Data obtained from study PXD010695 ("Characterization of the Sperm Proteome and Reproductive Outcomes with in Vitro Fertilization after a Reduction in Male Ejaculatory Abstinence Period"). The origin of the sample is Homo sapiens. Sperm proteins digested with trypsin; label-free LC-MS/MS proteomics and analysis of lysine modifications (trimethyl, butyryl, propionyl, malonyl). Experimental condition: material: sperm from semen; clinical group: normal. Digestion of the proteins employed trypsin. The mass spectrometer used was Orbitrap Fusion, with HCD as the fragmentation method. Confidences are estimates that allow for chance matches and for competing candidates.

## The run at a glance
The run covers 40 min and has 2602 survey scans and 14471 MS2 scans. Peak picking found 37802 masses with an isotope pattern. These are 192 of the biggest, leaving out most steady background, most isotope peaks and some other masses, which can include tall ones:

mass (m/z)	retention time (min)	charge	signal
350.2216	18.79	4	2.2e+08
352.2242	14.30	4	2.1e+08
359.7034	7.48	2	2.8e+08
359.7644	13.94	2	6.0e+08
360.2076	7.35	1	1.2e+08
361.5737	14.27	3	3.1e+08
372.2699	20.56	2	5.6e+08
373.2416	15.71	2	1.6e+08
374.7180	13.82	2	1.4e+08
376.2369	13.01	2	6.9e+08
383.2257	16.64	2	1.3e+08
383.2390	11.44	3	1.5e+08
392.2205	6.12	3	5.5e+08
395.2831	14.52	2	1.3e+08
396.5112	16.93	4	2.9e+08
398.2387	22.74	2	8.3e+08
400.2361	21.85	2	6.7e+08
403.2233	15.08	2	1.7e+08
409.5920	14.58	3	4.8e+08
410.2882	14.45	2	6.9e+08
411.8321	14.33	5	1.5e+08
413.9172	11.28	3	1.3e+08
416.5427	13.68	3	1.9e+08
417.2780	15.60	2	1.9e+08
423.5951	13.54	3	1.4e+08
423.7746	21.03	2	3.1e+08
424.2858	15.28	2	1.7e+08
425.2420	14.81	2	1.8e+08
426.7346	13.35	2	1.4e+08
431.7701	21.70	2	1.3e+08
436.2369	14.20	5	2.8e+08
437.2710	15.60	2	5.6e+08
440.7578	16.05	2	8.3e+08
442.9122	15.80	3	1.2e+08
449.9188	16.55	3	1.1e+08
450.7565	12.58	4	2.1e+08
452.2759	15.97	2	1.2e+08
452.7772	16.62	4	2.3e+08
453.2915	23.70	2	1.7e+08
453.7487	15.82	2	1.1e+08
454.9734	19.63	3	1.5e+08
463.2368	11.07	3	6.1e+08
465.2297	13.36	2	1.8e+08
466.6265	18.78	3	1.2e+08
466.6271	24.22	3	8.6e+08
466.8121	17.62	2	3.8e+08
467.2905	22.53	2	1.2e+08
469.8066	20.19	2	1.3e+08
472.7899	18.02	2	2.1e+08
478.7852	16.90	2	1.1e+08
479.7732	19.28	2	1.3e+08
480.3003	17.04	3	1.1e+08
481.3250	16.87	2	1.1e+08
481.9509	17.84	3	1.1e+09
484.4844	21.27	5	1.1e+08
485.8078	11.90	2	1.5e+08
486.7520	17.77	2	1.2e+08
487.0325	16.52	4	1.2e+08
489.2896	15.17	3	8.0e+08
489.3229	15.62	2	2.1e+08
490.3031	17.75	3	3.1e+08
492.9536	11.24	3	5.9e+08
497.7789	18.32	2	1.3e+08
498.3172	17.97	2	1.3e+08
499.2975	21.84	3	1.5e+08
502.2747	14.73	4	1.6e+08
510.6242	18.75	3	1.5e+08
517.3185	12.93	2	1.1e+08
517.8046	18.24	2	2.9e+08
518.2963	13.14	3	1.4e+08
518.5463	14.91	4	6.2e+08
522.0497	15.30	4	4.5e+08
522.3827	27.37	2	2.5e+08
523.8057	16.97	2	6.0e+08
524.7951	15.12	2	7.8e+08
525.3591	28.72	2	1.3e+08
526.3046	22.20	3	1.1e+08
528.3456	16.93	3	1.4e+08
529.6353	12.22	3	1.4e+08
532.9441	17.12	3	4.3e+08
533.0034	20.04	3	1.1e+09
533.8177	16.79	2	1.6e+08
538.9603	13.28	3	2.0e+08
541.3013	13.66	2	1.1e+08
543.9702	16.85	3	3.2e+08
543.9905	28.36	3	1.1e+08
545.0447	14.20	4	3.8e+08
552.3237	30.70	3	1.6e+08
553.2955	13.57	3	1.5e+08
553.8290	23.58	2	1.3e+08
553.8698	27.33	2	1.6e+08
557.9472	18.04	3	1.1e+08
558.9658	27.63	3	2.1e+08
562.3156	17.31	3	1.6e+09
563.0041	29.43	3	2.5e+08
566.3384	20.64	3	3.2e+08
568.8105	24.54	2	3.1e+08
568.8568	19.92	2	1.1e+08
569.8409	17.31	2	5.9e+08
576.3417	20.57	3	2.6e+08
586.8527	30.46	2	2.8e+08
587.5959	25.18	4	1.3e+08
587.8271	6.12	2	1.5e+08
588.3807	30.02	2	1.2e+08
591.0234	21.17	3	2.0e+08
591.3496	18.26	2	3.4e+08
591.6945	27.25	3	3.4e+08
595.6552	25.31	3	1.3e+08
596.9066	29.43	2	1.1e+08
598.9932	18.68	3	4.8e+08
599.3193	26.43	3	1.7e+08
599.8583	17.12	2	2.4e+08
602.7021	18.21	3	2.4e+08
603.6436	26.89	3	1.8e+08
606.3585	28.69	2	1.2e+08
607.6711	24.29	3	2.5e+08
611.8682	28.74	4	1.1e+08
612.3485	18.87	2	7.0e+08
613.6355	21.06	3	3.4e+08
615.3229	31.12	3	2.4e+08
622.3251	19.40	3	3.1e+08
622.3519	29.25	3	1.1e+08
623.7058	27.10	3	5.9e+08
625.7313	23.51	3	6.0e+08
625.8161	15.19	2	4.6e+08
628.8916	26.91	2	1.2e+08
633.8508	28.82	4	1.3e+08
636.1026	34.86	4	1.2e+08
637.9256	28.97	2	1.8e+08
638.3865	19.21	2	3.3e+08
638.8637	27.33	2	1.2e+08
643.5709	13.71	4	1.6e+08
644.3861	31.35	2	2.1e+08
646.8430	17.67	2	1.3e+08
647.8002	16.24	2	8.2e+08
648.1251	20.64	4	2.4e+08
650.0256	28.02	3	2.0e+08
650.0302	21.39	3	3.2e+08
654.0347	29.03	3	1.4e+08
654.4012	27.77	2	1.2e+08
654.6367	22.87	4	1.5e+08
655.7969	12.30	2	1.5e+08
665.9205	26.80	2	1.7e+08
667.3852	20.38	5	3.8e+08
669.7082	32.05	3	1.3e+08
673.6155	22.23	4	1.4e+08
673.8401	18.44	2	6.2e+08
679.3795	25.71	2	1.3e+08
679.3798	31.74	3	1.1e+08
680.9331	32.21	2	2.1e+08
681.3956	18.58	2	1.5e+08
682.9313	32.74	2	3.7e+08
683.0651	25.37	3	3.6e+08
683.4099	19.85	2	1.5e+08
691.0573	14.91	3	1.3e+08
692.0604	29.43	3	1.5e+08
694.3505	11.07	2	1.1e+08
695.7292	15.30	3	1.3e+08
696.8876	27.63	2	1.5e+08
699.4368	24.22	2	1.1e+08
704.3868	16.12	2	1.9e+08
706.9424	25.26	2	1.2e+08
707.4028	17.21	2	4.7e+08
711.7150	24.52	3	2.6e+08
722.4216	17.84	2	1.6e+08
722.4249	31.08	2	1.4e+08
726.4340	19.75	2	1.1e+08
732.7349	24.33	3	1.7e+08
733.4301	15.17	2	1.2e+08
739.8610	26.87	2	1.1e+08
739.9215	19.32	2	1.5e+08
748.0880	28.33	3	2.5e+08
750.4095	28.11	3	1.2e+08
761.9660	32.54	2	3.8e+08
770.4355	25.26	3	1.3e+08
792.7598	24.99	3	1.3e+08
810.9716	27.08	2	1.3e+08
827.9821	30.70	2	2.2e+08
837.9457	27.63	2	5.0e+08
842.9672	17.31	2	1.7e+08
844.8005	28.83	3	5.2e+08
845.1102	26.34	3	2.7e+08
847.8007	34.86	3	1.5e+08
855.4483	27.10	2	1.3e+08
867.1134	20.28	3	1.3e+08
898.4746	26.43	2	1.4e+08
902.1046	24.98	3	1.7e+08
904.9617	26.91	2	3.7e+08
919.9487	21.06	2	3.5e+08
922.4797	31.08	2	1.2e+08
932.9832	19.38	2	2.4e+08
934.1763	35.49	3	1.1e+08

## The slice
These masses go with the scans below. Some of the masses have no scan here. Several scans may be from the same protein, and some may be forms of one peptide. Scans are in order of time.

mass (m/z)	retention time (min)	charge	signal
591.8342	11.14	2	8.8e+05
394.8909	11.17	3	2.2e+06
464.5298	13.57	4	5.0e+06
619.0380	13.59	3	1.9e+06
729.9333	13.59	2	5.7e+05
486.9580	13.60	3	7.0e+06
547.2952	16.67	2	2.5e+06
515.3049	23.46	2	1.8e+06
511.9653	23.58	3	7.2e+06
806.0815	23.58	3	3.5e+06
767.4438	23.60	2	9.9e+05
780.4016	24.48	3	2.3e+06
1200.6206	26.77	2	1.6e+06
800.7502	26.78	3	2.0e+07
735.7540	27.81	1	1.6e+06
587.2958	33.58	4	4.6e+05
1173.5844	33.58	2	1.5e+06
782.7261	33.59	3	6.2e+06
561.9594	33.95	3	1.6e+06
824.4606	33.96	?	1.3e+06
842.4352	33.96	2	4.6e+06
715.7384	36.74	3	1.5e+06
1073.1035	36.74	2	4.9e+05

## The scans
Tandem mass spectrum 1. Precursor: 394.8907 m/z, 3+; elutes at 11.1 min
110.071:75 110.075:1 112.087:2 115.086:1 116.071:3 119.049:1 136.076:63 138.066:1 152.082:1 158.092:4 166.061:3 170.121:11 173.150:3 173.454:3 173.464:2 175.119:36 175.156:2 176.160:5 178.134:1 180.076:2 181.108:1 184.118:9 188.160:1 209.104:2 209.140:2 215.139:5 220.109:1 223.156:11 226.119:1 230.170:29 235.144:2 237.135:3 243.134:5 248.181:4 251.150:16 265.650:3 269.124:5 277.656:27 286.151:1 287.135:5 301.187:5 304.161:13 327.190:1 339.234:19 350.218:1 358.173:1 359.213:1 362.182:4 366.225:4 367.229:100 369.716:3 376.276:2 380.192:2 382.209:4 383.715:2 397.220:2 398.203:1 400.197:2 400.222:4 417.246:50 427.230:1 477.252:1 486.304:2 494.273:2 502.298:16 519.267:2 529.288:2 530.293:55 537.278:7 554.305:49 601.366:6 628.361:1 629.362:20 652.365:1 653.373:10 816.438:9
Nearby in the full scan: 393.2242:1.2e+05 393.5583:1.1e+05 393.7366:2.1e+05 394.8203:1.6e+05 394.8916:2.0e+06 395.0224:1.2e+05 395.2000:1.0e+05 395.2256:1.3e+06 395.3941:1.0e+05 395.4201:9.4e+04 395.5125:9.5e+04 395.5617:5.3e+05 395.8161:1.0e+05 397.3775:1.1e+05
Proposed sequence: [TMT6plex]-HYVHLER, high, 99%
Protein: Glycogen debranching enzyme (AGL, P35573)
Peaks accounted for: 367.229 b1, 110.071 imm. H, 136.076 imm. Y, 530.293 b2, 417.246 y3, 554.305 y4, 175.119 y1, 230.170 whole tag, 277.656 y4++, 629.362 b3, 339.234 a1, 251.150 internal HL, 502.298 a2, 304.161 y2, 223.156 internal HL-CO, 653.373 y5, 816.438 y6, 184.118 b1++, 537.278 y4-NH3, 601.366 a3, 243.134 internal LE, 287.135 y2-NH3, 215.139 internal LE-CO, 362.182 internal HLE-H2O, 158.092 y1-NH3, 400.222 y3-NH3, 265.650 b2++, 237.135 internal VH, 112.087 imm. R-NH3, 380.192 internal HLE, 209.140 internal VH-CO, 400.197 internal YVH, 383.715 b4++, 286.151 y2-H2O, 327.190 y5++, 350.218 internal VHL

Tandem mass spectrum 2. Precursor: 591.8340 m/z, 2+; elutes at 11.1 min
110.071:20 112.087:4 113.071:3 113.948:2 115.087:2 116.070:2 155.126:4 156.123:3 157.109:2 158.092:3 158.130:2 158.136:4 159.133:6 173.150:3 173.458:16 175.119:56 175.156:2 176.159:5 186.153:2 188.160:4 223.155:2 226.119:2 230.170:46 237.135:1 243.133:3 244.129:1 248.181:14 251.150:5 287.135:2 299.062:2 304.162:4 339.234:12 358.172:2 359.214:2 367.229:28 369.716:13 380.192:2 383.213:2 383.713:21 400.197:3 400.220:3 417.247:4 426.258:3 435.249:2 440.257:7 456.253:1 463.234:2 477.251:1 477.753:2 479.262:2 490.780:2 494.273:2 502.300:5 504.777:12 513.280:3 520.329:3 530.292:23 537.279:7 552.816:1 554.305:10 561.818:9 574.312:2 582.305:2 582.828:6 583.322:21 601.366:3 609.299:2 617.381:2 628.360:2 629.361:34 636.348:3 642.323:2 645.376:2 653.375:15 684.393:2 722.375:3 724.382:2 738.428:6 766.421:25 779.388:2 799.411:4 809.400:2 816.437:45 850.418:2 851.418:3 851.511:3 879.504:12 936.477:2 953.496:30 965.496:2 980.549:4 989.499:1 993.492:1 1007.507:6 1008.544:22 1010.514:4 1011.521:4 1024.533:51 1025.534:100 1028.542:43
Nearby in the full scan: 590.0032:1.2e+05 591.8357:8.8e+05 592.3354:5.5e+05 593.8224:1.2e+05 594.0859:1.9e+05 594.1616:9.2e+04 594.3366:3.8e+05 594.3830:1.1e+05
The same neutral mass as scan 1, at another charge and at about the same time. Shared peaks include that scan's b3, b4++, y1, y2, y3, y4, y5 and y6.
Proposed sequence: [TMT6plex]-HYVHLER, high, 99%
Protein: Glycogen debranching enzyme (AGL, P35573)
Peaks accounted for: 175.119 y1, 230.170 whole tag, 816.437 y6, 629.361 b3, 367.229 b1, 766.421 b4, 530.292 b2, 1008.544 b6, 583.322 precursor-NH3++, 383.713 b4++, 110.071 imm. H, 653.375 y5, 339.234 a1, 504.777 b6++, 879.504 b5, 554.305 y4, 440.257 b5++, 537.279 y4-NH3, 582.828 precursor-H2O++, 738.428 a4, 251.150 internal HL, 502.300 a2, 304.162 y2, 980.549 a6, 417.247 y3, 112.087 imm. R-NH3, 799.411 y6-NH3, 601.366 a3, 400.197 internal YVH, 851.511 a5, 513.280 internal YVHL, 400.220 y3-NH3, 158.092 y1-NH3, 243.133 internal LE, 636.348 y5-NH3, 287.135 y2-NH3, 380.192 internal HLE, 479.262 internal VHLE, 223.155 internal HL-CO, 157.109 y1-H2O, 237.135 internal VH

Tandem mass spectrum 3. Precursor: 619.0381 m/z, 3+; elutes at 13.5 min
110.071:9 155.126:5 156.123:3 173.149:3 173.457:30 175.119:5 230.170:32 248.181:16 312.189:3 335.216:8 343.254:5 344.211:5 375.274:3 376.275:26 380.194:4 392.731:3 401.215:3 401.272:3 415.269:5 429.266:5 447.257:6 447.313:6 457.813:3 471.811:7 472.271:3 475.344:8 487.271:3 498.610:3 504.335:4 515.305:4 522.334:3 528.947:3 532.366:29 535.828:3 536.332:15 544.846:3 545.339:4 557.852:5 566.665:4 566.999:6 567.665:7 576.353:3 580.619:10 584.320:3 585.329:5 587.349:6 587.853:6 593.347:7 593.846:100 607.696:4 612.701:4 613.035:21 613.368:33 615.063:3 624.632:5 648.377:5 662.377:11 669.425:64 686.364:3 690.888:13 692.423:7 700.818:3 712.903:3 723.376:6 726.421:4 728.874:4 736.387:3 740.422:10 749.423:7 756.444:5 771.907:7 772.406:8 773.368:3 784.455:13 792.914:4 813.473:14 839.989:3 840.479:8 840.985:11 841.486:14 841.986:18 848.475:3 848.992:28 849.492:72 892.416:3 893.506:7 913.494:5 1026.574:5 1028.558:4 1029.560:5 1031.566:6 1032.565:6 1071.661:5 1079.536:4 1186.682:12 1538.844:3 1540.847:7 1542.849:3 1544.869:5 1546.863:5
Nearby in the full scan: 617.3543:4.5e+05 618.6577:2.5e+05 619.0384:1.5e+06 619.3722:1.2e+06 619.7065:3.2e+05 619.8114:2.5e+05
Proposed sequence: [TMT6plex]-NQK[TMT6plex]LEDHGVK[TMT6plex], high, 99%
Protein: Ecto-ADP-ribosyltransferase 3 (ART3, Q13508)
Peaks accounted for: 593.846 b6++, 669.425 y4, 613.368 precursor-NH3+++, 230.170 whole tag, 532.366 y3, 376.275 y1, 613.035 precursor-H2O+++, 536.332 b5++, 784.455 y5, 690.888 b8++, 1186.682 b6, 662.377 b7++, 740.422 b9++, 110.071 imm. H, 475.344 y2, 335.216 y4++, 692.423 y8++, 471.811 b4++, 913.494 y6, 756.444 y9++, 1071.661 b5, 344.211 b1, 585.329 b6-NH3++, 415.269 b3++, 1026.574 y7, 392.731 y5++, 472.271 b2

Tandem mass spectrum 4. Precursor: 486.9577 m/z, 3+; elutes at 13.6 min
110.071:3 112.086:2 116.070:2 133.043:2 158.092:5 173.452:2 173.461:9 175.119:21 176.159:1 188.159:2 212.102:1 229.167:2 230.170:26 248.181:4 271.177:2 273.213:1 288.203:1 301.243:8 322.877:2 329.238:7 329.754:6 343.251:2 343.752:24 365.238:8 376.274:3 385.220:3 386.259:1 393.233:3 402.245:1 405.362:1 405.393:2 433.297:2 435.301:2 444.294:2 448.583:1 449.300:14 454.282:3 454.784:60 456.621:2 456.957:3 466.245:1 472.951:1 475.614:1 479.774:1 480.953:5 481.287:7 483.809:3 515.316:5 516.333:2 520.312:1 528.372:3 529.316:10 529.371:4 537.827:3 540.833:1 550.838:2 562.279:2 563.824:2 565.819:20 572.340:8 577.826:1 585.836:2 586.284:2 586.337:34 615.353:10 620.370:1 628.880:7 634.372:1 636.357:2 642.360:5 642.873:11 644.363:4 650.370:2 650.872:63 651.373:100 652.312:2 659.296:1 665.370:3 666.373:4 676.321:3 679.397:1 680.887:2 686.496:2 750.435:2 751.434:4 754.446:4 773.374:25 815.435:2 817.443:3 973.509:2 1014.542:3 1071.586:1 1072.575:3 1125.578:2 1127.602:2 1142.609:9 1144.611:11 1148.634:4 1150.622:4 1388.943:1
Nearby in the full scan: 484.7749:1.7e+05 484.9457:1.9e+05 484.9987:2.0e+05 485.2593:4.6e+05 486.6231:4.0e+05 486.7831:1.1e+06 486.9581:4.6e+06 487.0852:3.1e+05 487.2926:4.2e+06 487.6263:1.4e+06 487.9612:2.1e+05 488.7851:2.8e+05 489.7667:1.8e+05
Proposed sequence: [TMT6plex]-VK[TMT6plex]PNC[Carbamidomethyl]NLR, high, 99%
Protein: Intermembrane lipid transfer protein VPS13C (VPS13C, Q709C8)
Peaks accounted for: 586.337 b6++, 230.170 whole tag, 773.374 y6, 343.752 b2++, 175.119 y1, 565.819 y7++, 449.300 b4++, 642.873 b7++, 529.316 b5++, 301.243 a1, 329.238 b1, 481.287 precursor-NH3+++, 480.953 precursor-H2O+++, 158.092 y1-NH3, 385.220 y3-NH3, 676.321 y5, 112.086 imm. R-NH3, 271.177 y2-NH3, 686.496 b2, 133.043 imm. C(cam), 562.279 y4, 288.203 y2, 659.296 y5-NH3, 520.312 b5-H2O++, 577.826 b6-NH3++, 402.245 y3

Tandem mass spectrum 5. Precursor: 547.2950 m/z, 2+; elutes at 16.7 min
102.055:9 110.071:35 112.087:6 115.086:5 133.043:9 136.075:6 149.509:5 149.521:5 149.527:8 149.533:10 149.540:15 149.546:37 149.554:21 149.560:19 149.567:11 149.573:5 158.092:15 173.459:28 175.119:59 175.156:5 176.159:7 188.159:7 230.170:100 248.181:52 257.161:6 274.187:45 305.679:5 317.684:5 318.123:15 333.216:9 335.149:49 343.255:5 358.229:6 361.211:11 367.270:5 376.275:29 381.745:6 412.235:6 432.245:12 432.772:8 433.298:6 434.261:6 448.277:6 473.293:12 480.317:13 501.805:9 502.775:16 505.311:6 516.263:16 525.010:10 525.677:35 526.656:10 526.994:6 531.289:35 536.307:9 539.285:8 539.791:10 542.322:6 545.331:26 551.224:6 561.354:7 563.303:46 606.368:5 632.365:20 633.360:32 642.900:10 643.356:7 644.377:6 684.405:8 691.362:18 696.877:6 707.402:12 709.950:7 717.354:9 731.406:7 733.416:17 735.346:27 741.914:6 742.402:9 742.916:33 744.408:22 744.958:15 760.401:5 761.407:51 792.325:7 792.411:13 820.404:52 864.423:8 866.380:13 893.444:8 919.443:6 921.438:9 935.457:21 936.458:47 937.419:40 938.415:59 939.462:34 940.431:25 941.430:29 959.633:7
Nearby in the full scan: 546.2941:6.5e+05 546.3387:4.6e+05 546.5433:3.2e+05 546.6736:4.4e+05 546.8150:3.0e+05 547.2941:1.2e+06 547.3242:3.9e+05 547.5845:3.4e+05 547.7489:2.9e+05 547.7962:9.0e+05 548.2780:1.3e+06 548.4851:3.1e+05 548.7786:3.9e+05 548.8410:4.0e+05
Proposed sequence: [TMT6plex]-FADQEVR, fairly high, 95%
Protein: Phosphatidylinositol 4-phosphate 3-kinase C2 domain-containing subunit alpha (PIK3C2A, O00443)
Peaks accounted for: 230.170 whole tag, 175.119 y1, 820.404 b5, 563.303 b3, 274.187 y2, 531.289 y4, 691.362 b4, 158.092 y1-NH3, 792.411 a5, 717.354 y6, 102.055 imm. E, 448.277 b2, 257.161 y2-NH3, 112.087 imm. R-NH3

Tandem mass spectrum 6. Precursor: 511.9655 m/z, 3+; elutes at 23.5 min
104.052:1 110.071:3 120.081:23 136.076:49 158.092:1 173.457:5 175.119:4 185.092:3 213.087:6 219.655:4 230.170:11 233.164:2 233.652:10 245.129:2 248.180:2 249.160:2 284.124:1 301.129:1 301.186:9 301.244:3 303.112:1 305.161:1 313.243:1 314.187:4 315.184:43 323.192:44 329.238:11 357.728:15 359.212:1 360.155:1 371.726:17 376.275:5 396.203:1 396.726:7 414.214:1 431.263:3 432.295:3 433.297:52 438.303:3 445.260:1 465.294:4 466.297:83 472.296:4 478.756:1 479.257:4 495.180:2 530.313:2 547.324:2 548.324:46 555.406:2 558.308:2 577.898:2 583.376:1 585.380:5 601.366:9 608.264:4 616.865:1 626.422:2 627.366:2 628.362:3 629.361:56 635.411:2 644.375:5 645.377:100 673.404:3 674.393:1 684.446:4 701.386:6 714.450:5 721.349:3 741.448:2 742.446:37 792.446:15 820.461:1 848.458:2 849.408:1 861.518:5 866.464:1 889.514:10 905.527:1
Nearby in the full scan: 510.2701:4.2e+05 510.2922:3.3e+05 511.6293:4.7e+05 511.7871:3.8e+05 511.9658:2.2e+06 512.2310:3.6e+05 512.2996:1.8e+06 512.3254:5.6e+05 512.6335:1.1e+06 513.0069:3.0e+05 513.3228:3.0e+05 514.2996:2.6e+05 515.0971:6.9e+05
Proposed sequence: [TMT6plex]-VHYLFPDGK[TMT6plex], high, 99%
Protein: Protein DPCD (DPCD, Q9BVM2)
Peaks accounted for: 645.377 y4, 466.297 b2, 629.361 b3, 433.297 y2, 136.076 imm. Y, 548.324 y3, 323.192 y4++, 315.184 b3++, 742.446 b4, 120.081 imm. F, 371.726 b4++, 792.446 y5, 329.238 b1, 230.170 whole tag, 889.514 b5, 233.652 b2++, 601.366 a3, 396.726 y5++, 213.087 internal PD, 861.518 a5, 714.450 a4, 376.275 y1, 314.187 y4-H2O++, 185.092 internal PD-CO, 438.303 a2, 301.244 a1, 110.071 imm. H, 627.366 y4-H2O, 530.313 y3-H2O, 245.129 internal FP, 414.214 internal HYL, 445.260 b5++, 301.129 internal HY, 360.155 internal FPD, 905.527 y6

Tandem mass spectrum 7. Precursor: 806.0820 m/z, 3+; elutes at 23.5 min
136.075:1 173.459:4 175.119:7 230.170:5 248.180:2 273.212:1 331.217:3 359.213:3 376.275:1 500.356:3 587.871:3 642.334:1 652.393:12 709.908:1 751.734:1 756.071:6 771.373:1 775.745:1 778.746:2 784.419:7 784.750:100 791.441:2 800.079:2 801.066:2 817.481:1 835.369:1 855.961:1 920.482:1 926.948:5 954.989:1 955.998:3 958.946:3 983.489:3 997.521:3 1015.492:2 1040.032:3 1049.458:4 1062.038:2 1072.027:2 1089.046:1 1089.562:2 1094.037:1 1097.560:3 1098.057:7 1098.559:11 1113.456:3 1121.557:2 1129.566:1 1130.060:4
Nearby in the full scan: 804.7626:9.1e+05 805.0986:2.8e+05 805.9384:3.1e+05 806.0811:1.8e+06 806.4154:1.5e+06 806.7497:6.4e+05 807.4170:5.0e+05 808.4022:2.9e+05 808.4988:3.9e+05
Proposed sequence: [TMT6plex]-EM[Oxidation]AEEYDEK[TMT6plex]TSELLVR, high, 99%
Protein: Protein DPCD (DPCD, Q9BVM2)
Peaks accounted for: 784.750 precursor-CH4SO+++, 652.393 y9++, 175.119 y1, 230.170 whole tag, 1049.458 b7-CH4SO, 331.217 a1, 359.213 b1, 500.356 y4, 587.871 y8++, 955.998 y14++, 1113.456 b7, 958.946 b12++, 1072.027 b14++, 791.441 y11++, 800.079 precursor-H2O+++, 1121.557 b15++, 1015.492 b13++, 855.961 y12++, 835.369 b5, 817.481 y7, 771.373 b5-CH4SO, 920.482 y13++, 642.334 b4-CH4SO, 709.908 y10++, 136.075 imm. Y

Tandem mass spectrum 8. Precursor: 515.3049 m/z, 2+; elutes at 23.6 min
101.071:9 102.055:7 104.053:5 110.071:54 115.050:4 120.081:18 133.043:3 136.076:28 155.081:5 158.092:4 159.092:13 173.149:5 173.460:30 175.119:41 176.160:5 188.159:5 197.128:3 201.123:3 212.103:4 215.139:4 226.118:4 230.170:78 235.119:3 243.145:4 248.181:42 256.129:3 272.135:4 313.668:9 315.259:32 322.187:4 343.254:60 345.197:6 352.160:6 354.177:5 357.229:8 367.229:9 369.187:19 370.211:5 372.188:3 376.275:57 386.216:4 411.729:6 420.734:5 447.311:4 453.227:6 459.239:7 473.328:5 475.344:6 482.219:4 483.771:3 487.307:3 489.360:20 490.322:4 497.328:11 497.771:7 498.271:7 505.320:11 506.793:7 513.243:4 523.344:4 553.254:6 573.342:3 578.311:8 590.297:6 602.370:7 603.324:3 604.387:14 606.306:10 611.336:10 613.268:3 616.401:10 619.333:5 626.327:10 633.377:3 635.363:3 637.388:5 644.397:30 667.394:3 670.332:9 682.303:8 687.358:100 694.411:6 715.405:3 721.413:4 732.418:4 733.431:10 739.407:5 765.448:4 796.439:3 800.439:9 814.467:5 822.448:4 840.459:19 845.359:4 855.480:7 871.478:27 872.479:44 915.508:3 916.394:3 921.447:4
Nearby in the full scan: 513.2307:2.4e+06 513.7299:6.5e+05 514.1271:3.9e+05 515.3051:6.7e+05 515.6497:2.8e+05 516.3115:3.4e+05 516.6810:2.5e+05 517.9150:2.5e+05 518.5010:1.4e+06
Proposed sequence: [TMT6plex]-LPGFPNR, fairly high, 85%
Protein: Phosphatidylinositol 4-phosphate 3-kinase C2 domain-containing subunit alpha (PIK3C2A, O00443)
Peaks accounted for: 687.358 y6, 230.170 whole tag, 343.254 b1, 175.119 y1, 315.259 a1, 644.397 b4, 369.187 y3-NH3, 120.081 imm. F, 497.328 b3, 616.401 a4, 670.332 y6-NH3, 506.793 precursor-NH3++, 158.092 y1-NH3, 513.243 internal PGFPN, 272.135 y2-NH3, 386.216 y3

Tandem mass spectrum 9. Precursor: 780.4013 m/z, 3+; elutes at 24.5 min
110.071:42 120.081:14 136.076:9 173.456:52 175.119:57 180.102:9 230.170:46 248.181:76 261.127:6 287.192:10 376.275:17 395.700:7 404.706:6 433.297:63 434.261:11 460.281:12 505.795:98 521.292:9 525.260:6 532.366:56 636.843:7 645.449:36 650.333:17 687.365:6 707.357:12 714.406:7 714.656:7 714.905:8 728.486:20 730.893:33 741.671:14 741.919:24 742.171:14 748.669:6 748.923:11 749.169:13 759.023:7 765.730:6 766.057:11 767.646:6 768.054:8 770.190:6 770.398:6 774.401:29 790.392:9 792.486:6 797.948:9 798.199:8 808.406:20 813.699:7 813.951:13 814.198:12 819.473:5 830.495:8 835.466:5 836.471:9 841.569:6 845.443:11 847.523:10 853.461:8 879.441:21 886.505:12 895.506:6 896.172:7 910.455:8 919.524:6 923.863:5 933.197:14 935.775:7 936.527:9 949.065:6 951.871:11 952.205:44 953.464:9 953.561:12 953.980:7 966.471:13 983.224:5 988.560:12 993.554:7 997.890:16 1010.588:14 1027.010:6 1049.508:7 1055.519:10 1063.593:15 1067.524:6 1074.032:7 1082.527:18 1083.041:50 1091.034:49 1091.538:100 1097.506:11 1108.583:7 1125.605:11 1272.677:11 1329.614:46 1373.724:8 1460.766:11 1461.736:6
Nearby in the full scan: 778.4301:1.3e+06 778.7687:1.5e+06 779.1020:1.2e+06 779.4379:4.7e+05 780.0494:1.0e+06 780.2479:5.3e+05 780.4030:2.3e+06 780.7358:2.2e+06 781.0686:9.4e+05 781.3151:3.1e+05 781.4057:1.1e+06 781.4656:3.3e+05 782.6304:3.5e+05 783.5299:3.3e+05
Proposed sequence: [TMT6plex]-GFSEGTASTFDYSLK[TMT6plex]DR, high, 99%
Protein: Intermembrane lipid transfer protein VPS13C (VPS13C, Q709C8)
Peaks accounted for: 505.795 y6++, 175.119 y1, 1083.041 b16++, 230.170 whole tag, 1329.614 b11, 730.893 y10++, 774.401 precursor-H2O+++, 879.441 b7, 808.406 b6, 650.333 b4, 1010.588 y6, 120.081 imm. F, 966.471 b8, 707.357 b5, 845.443 y13++, 1125.605 y7, 1272.677 y8, 1460.766 y10, 434.261 b2, 287.192 b1, 847.523 y5, 136.076 imm. Y, 521.292 b3, 790.392 b6-H2O, 953.464 y15++, 1373.724 y9, 830.495 y5-NH3, 1074.032 b16-H2O++, 993.554 y6-NH3, 636.843 y8++, 1049.508 b9-H2O, 1108.583 y7-NH3, 687.365 y9++, 1067.524 b9, 1027.010 y16++

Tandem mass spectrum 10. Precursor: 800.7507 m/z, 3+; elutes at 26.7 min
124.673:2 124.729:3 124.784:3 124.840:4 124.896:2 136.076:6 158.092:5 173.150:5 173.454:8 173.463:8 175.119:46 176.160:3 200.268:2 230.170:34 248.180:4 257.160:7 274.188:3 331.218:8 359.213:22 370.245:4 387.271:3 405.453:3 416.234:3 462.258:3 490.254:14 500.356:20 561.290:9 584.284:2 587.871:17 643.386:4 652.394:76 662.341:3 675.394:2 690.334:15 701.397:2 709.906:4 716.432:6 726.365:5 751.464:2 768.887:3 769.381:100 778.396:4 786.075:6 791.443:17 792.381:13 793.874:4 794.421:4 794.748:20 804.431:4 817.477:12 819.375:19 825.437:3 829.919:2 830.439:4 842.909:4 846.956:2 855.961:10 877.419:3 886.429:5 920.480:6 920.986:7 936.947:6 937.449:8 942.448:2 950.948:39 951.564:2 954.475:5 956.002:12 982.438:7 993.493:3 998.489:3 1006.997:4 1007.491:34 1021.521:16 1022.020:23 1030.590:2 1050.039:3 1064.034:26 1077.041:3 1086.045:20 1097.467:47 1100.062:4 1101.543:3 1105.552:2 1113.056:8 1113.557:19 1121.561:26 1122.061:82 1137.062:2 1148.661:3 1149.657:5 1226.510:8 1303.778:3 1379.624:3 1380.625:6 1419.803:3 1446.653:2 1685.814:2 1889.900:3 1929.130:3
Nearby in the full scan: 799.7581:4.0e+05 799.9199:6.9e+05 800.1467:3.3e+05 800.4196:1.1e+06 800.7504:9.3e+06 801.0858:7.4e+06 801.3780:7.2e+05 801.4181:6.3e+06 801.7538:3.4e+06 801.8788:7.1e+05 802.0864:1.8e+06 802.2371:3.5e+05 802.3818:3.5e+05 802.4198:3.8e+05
Against scan 7, the neutral mass is about 15.99 Da lighter. The peaks in common include scan 7's y7, y8++, y9++, y10++, y11++, y12++, y13++ and y14++. Shifted by that mass, divided by the ion's charge: that scan's b5 to 819.375, b7 to 1097.467, b12++ to 950.948, b13++ to 1007.491, b14++ to 1064.034.
Proposed sequence: [TMT6plex]-EMAEEYDEK[TMT6plex]TSELLVR, high, 99%
Protein: Protein DPCD (DPCD, Q9BVM2)
Peaks accounted for: 652.394 y9++, 1097.467 b7, 175.119 y1, 950.948 b12++, 230.170 whole tag, 1007.491 b13++, 1064.034 b14++, 1022.020 y15++ iso1, 359.213 b1, 794.748 precursor-H2O+++, 500.356 y4, 1113.557 b15++, 819.375 b5, 791.443 y11++, 587.871 y8++, 1021.521 y15++, 690.334 b4, 490.254 b2, 792.381 b9++, 956.002 y14++, 817.477 y7, 855.961 y12++, 561.290 b3, 331.218 a1, 1226.510 b8, 920.986 y13++ iso1, 257.160 y2-NH3, 982.438 b6, 716.432 y6, 136.076 imm. Y, 920.480 y13++, 886.429 b11++, 158.092 y1-NH3, 709.906 y10++, 643.386 y9-H2O++, 842.909 b10++, 370.245 y3-NH3, 877.419 b11-H2O++, 1303.778 y9, 274.188 y2, 998.489 b13-H2O++, 387.271 y3, 662.341 a4, 462.258 a2, 701.397 y10-NH3++, 846.956 y12-H2O++

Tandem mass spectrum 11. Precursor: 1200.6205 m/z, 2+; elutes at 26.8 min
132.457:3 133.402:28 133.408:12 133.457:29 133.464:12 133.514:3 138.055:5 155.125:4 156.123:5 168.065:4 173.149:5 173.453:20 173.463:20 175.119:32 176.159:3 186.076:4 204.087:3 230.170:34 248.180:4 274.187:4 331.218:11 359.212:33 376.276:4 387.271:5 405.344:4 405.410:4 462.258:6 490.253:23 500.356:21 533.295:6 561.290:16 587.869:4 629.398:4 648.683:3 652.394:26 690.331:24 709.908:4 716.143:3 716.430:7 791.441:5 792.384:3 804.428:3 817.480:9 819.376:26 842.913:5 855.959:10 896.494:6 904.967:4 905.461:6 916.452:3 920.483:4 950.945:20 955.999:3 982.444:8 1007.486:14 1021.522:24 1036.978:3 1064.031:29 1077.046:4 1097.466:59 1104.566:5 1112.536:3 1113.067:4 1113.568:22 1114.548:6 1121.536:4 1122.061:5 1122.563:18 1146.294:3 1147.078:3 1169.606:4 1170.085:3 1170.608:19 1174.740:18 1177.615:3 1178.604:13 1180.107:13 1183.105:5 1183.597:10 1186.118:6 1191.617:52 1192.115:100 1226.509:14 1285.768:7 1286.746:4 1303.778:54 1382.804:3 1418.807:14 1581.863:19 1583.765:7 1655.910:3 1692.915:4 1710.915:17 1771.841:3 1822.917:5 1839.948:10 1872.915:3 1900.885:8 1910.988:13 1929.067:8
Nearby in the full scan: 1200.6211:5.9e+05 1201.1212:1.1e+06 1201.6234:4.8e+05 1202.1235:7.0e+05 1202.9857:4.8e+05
The same neutral mass as scan 10, at another charge and at about the same time. The peaks in common include scan 10's y9, y9++, y10++, y11++, y12++, y13++, y14++ and y15++.
Proposed sequence: [TMT6plex]-EMAEEYDEK[TMT6plex]TSELLVR, high, 99%
Protein: Protein DPCD (DPCD, Q9BVM2)
Peaks accounted for: 1192.115 precursor-NH3++, 1097.466 b7, 1303.778 y9, 1191.617 precursor-H2O++, 230.170 whole tag, 359.212 b1, 175.119 y1, 1064.031 b14++, 819.376 b5, 652.394 y9++, 690.331 b4, 1021.522 y15++, 490.253 b2, 1113.568 b15++, 500.356 y4, 950.945 b12++, 1581.863 y11, 1174.740 y8, 1710.915 y12, 561.290 b3, 1418.807 y10, 1007.486 b13++, 1226.509 b8, 1910.988 y14, 331.218 a1, 855.959 y12++, 1839.948 y13, 817.480 y7, 1900.885 b12, 982.444 b6, 1583.765 b9, 1285.768 y9-H2O, 716.430 y6, 462.258 a2, 533.295 a3, 1104.566 b15-H2O++, 842.913 b10++, 387.271 y3, 1822.917 y13-NH3, 791.441 y11++, 1286.746 y9-NH3, 920.483 y13++, 629.398 y5, 587.869 y8++, 709.908 y10++, 1692.915 y12-H2O, 274.187 y2, 792.384 b9++, 1771.841 b11, 955.999 y14++

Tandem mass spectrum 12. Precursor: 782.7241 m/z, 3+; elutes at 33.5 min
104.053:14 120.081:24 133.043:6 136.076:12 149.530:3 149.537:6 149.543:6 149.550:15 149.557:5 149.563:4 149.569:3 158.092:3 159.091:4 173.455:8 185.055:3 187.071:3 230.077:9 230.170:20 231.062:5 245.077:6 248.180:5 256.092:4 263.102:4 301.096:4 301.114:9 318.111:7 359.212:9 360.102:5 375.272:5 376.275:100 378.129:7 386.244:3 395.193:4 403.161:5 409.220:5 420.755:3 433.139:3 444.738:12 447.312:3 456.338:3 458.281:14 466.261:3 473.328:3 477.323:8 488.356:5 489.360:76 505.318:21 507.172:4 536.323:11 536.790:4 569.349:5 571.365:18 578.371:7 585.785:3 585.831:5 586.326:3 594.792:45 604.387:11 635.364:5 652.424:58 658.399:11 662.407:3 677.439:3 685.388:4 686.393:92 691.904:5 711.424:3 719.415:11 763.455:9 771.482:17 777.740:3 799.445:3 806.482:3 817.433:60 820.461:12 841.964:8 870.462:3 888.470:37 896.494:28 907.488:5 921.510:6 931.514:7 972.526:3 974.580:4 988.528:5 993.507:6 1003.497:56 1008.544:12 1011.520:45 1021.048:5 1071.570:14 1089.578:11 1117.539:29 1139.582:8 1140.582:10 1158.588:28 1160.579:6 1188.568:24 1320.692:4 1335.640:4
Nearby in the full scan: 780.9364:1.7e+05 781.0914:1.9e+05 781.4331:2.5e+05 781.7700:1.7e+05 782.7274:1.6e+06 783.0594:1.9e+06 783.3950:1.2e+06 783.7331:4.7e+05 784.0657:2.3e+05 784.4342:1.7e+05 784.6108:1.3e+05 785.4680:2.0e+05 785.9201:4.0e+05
Proposed sequence: [TMT6plex]-EVLDMADNAFDDEYLK[TMT6plex], high, 99%
Protein: Ecto-ADP-ribosyltransferase 3 (ART3, Q13508)
Peaks accounted for: 376.275 y1, 686.393 b4, 489.360 y2, 817.433 b5, 652.424 y3, 1003.497 b7, 1011.520 y6, 888.470 b6, 1117.539 b8, 1158.588 y7, 896.494 y5, 120.081 imm. F, 1188.568 b9, 230.170 whole tag, 571.365 b3, 104.053 imm. M, 458.281 b2, 136.076 imm. Y, 658.399 a4, 1140.582 y7-H2O, 230.077 internal DN, 301.114 internal ADN, 359.212 b1, 763.455 y4-H2O, 378.129 internal FDD, 318.111 internal DMA, 993.507 y6-H2O, 1160.579 a9, 245.077 internal DE, 231.062 internal DD, 360.102 internal DDE, 263.102 internal FD, 507.172 internal FDDE, 1335.640 b10, 187.071 internal AD, 870.462 b6-H2O, 433.139 internal DMAD

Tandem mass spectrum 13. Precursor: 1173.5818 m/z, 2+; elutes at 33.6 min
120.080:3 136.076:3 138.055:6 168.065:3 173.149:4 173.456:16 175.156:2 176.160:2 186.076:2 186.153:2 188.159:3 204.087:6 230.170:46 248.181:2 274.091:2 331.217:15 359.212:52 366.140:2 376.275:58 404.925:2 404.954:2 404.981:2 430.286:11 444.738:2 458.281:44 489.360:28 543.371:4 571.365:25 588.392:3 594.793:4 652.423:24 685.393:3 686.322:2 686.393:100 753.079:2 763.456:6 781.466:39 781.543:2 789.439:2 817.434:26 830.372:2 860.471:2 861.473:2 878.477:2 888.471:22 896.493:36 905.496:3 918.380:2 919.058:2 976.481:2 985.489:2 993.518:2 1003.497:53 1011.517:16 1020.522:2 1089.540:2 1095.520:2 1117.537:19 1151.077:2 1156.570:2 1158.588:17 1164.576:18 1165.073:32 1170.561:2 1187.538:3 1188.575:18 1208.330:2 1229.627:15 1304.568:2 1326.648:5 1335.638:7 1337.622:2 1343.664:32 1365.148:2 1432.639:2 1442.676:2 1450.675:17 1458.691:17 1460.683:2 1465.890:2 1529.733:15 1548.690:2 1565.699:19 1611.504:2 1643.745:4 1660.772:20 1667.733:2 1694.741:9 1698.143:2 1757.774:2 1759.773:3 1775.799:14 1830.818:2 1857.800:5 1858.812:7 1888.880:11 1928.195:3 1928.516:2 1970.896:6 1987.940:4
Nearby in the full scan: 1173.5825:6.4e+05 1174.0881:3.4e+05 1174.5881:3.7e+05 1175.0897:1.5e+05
Same neutral mass as scan 12, at another charge and at about the same time. The peaks in common include that scan's b9, b10, y1, y2, y3, y5, y6 and y7.
Proposed sequence: [TMT6plex]-EVLDMADNAFDDEYLK[TMT6plex], high, 99%
Protein: Ecto-ADP-ribosyltransferase 3 (ART3, Q13508)
Peaks accounted for: 686.393 b4, 376.275 y1, 1003.497 b7, 359.212 b1, 230.170 whole tag, 458.281 b2, 781.466 y4, 896.493 y5, 1343.664 y9, 1165.073 precursor-NH3++, 489.360 y2, 817.434 b5, 571.365 b3, 652.423 y3, 888.471 b6, 1660.772 y12, 1565.699 b12, 1117.537 b8, 1164.576 precursor-H2O++, 1188.575 b9, 1158.588 y7, 1458.691 y10, 1450.675 b11, 1011.517 y6, 1229.627 y8, 1529.733 y11, 331.217 a1, 1775.799 y13, 1888.880 y14, 430.286 a2, 1694.741 b13, 1858.812 b14 iso1, 1335.638 b10, 1970.896 b15, 763.456 y4-H2O, 1326.648 y9-NH3, 1857.800 b14, 543.371 a3, 1987.940 y15, 1643.745 y12-NH3, 120.080 imm. F, 136.076 imm. Y, 985.489 b7-H2O, 1170.561 b9-H2O, 860.471 a6, 993.518 y6-H2O, 789.439 a5, 1757.774 y13-H2O, 878.477 y5-H2O, 1089.540 a8

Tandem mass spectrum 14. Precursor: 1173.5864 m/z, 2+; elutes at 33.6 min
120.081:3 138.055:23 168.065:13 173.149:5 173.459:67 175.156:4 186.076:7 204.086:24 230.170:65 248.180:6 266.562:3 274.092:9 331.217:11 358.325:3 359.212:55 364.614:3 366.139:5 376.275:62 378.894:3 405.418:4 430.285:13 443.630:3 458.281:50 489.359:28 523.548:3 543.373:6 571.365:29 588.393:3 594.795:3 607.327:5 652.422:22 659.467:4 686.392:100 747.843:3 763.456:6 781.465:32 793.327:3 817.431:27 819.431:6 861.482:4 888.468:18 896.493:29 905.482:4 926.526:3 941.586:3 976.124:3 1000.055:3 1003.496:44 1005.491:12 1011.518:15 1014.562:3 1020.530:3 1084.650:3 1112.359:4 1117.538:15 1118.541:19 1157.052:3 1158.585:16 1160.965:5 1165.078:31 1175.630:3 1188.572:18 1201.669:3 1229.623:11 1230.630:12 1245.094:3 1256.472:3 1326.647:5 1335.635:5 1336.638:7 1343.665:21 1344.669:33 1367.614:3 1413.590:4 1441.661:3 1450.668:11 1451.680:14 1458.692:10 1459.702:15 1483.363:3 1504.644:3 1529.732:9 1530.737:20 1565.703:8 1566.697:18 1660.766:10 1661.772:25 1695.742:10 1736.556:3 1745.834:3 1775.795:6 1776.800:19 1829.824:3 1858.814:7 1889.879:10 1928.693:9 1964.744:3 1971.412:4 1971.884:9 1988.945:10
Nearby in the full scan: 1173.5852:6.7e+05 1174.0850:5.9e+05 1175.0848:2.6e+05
The same neutral mass as scan 12, in a different charge state and at about the same time. The peaks in common include that scan's b9, b10, y1, y2, y3, y5, y6 and y7.
Proposed sequence: [TMT6plex]-EVLDMADNAFDDEYLK[TMT6plex], high, 99%
Protein: Ecto-ADP-ribosyltransferase 3 (ART3, Q13508)
Peaks accounted for: 686.392 b4, 230.170 whole tag, 376.275 y1, 359.212 b1, 458.281 b2, 1003.496 b7, 1344.669 y9 iso1, 781.465 y4, 896.493 y5, 571.365 b3, 489.359 y2, 817.431 b5, 652.422 y3, 1343.665 y9, 1118.541 b8 iso1, 1188.572 b9, 888.468 b6, 1158.585 y7, 1459.702 y10 iso1, 1117.538 b8, 1011.518 y6, 1451.680 b11 iso1, 430.285 a2, 1230.630 y8 iso1, 1450.668 b11, 331.217 a1, 1229.623 y8, 1458.692 y10, 1660.766 y12, 1529.732 y11, 1565.703 b12, 1336.638 b10 iso1, 763.456 y4-H2O, 543.373 a3, 1775.795 y13, 1326.647 y9-NH3, 1335.635 b10, 1441.661 y10-NH3, 120.081 imm. F

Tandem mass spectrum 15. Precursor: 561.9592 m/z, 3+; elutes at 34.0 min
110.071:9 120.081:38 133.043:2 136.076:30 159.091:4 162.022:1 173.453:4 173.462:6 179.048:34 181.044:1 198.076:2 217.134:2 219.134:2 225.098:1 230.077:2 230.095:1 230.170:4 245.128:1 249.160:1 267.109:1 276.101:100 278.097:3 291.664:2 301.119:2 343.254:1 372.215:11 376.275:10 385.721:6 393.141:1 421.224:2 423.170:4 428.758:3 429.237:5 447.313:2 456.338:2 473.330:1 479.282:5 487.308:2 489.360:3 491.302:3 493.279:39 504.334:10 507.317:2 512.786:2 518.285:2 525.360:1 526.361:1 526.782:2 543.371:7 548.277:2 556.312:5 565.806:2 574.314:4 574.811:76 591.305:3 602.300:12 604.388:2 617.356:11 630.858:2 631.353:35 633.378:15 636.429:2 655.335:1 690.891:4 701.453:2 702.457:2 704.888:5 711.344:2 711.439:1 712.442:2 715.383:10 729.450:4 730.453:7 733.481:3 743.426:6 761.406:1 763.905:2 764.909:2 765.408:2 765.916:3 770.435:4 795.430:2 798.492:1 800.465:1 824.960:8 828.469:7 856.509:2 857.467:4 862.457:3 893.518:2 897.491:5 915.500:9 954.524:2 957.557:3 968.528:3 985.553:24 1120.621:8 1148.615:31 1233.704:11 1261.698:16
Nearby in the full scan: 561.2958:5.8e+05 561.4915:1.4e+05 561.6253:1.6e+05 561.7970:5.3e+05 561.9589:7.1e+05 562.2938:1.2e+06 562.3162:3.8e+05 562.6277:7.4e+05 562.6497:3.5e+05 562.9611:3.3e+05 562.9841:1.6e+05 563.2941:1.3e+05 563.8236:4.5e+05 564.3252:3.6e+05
Proposed sequence: [TMT6plex]-RLEDLEYLFPC[Carbamidomethyl], high, 98%
Protein: Fibronectin type III domain-containing protein 8 (FNDC8, Q8TC99)
Peaks accounted for: 276.101 y2, 574.811 b7++, 493.279 b6++, 120.081 imm. F, 631.353 b8++, 179.048 y1, 1148.615 b7, 136.076 imm. Y, 985.553 b6, 1261.698 b8, 1233.704 a8, 372.215 b4++, 1120.621 a7, 743.426 b4, 704.888 b9++, 230.170 whole tag, 423.170 y3, 957.557 a6, 968.528 b6-NH3, 428.758 b5++, 856.509 b5, 133.043 imm. C(cam), 217.134 internal FP-CO, 565.806 b7-H2O++, 245.128 internal FP

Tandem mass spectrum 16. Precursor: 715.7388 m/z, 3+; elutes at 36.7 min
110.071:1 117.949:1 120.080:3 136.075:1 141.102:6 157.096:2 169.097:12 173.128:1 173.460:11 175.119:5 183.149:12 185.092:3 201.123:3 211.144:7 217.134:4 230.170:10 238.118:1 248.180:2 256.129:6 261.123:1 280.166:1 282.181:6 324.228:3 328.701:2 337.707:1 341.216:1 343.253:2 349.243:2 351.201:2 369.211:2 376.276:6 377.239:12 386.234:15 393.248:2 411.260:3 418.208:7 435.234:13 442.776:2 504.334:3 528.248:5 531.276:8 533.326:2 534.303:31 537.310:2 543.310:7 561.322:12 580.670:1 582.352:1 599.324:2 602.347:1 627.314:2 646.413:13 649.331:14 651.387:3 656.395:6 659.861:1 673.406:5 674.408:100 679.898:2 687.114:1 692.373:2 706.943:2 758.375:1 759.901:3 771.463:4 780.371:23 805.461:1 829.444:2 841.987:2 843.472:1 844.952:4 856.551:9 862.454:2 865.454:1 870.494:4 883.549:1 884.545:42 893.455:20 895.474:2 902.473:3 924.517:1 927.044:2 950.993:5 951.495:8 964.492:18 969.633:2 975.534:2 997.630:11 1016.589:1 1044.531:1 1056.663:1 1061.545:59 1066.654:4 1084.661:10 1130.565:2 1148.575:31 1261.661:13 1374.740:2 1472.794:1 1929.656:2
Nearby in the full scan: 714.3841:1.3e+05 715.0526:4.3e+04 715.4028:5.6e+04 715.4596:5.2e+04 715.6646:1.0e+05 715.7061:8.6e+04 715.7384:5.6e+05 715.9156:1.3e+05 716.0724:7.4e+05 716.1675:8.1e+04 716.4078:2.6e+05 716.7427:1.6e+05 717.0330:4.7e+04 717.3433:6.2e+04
Proposed sequence: [TMT6plex]-FPSLPILSPALMDVPYR, high, 99%
Protein: Glycogen debranching enzyme (AGL, P35573)
Peaks accounted for: 674.408 b4, 1061.545 y9, 884.545 b6, 534.303 y4, 1148.575 y10, 780.371 y6, 893.455 y7, 964.492 y8, 649.331 y5, 646.413 a4, 1261.661 y11, 435.234 y3, 377.239 b1, 183.149 internal LP-CO, 561.322 b3, 169.097 internal PA, 997.630 b7, 1084.661 b8, 230.170 whole tag, 856.551 a6, 531.276 y9++, 418.208 y3-NH3, 211.144 internal LP, 543.310 b3-H2O, 141.102 internal PA-CO, 256.129 internal SPA, 282.181 internal PAL, 656.395 b4-H2O, 175.119 y1, 528.248 internal PALMD, 771.463 b5, 1066.654 b8-H2O, 411.260 internal SLPI, 185.092 internal PS, 120.080 imm. F, 324.228 internal LPI, 201.123 internal SL, 369.211 internal LSPA, 1374.740 y12, 969.633 a7, 627.314 internal PALMDV, 349.243 a1, 533.326 a3, 1130.565 y10-H2O, 157.096 internal PS-CO, 238.118 internal SPA-H2O, 261.123 internal PY, 173.128 internal SL-CO, 136.075 imm. Y, 1056.663 a8

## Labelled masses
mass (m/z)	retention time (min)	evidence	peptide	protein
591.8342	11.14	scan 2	[TMT6plex]-HYVHLER	AGL
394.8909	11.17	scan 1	[TMT6plex]-HYVHLER	AGL
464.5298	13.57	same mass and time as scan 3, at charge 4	[TMT6plex]-NQK[TMT6plex]LEDHGVK[TMT6plex]	ART3
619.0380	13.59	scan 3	[TMT6plex]-NQK[TMT6plex]LEDHGVK[TMT6plex]	ART3
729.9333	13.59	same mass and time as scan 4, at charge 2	[TMT6plex]-VK[TMT6plex]PNC[Carbamidomethyl]NLR	VPS13C
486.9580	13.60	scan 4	[TMT6plex]-VK[TMT6plex]PNC[Carbamidomethyl]NLR	VPS13C
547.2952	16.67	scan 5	[TMT6plex]-FADQEVR	PIK3C2A
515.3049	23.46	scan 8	[TMT6plex]-LPGFPNR	PIK3C2A
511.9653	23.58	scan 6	[TMT6plex]-VHYLFPDGK[TMT6plex]	DPCD
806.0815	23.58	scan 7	[TMT6plex]-EM[Oxidation]AEEYDEK[TMT6plex]TSELLVR	DPCD
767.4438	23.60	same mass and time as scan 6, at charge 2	[TMT6plex]-VHYLFPDGK[TMT6plex]	DPCD
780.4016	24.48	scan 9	[TMT6plex]-GFSEGTASTFDYSLK[TMT6plex]DR	VPS13C
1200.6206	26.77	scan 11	[TMT6plex]-EMAEEYDEK[TMT6plex]TSELLVR	DPCD
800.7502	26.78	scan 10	[TMT6plex]-EMAEEYDEK[TMT6plex]TSELLVR	DPCD
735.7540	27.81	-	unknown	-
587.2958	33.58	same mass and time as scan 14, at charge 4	[TMT6plex]-EVLDMADNAFDDEYLK[TMT6plex]	ART3
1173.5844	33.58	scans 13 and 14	[TMT6plex]-EVLDMADNAFDDEYLK[TMT6plex]	ART3
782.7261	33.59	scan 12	[TMT6plex]-EVLDMADNAFDDEYLK[TMT6plex]	ART3
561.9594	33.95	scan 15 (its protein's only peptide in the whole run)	[TMT6plex]-RLEDLEYLFPC[Carbamidomethyl]	FNDC8 (rests on one peptide)
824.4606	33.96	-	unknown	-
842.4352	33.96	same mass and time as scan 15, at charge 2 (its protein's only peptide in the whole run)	[TMT6plex]-RLEDLEYLFPC[Carbamidomethyl]	FNDC8 (rests on one peptide)
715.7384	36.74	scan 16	[TMT6plex]-FPSLPILSPALMDVPYR	AGL
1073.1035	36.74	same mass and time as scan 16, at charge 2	[TMT6plex]-FPSLPILSPALMDVPYR	AGL

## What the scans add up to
- Scans 1, 2 and 16: 2 peptides of Glycogen debranching enzyme (AGL, P35573). These scans cover residues 1053-1069 and 1488-1494 of its 1532 residues.
- Scans 3, 12, 13 and 14: 2 peptides of Ecto-ADP-ribosyltransferase 3 (ART3, Q13508). These scans cover residues 27-42 and 306-315 of its 389 residues.
- Scans 4 and 9: 2 peptides of Intermembrane lipid transfer protein VPS13C (VPS13C, Q709C8). These scans cover residues 2405-2421 and 2436-2443 of its 3753 residues.
- Scans 5 and 8: 2 peptides of Phosphatidylinositol 4-phosphate 3-kinase C2 domain-containing subunit alpha (PIK3C2A, O00443). These scans cover residues 950-956 and 1482-1488 of its 1686 residues.
- Scans 6, 7, 10 and 11: 2 peptides of Protein DPCD (DPCD, Q9BVM2). These scans cover residues 26-50 of its 203 residues.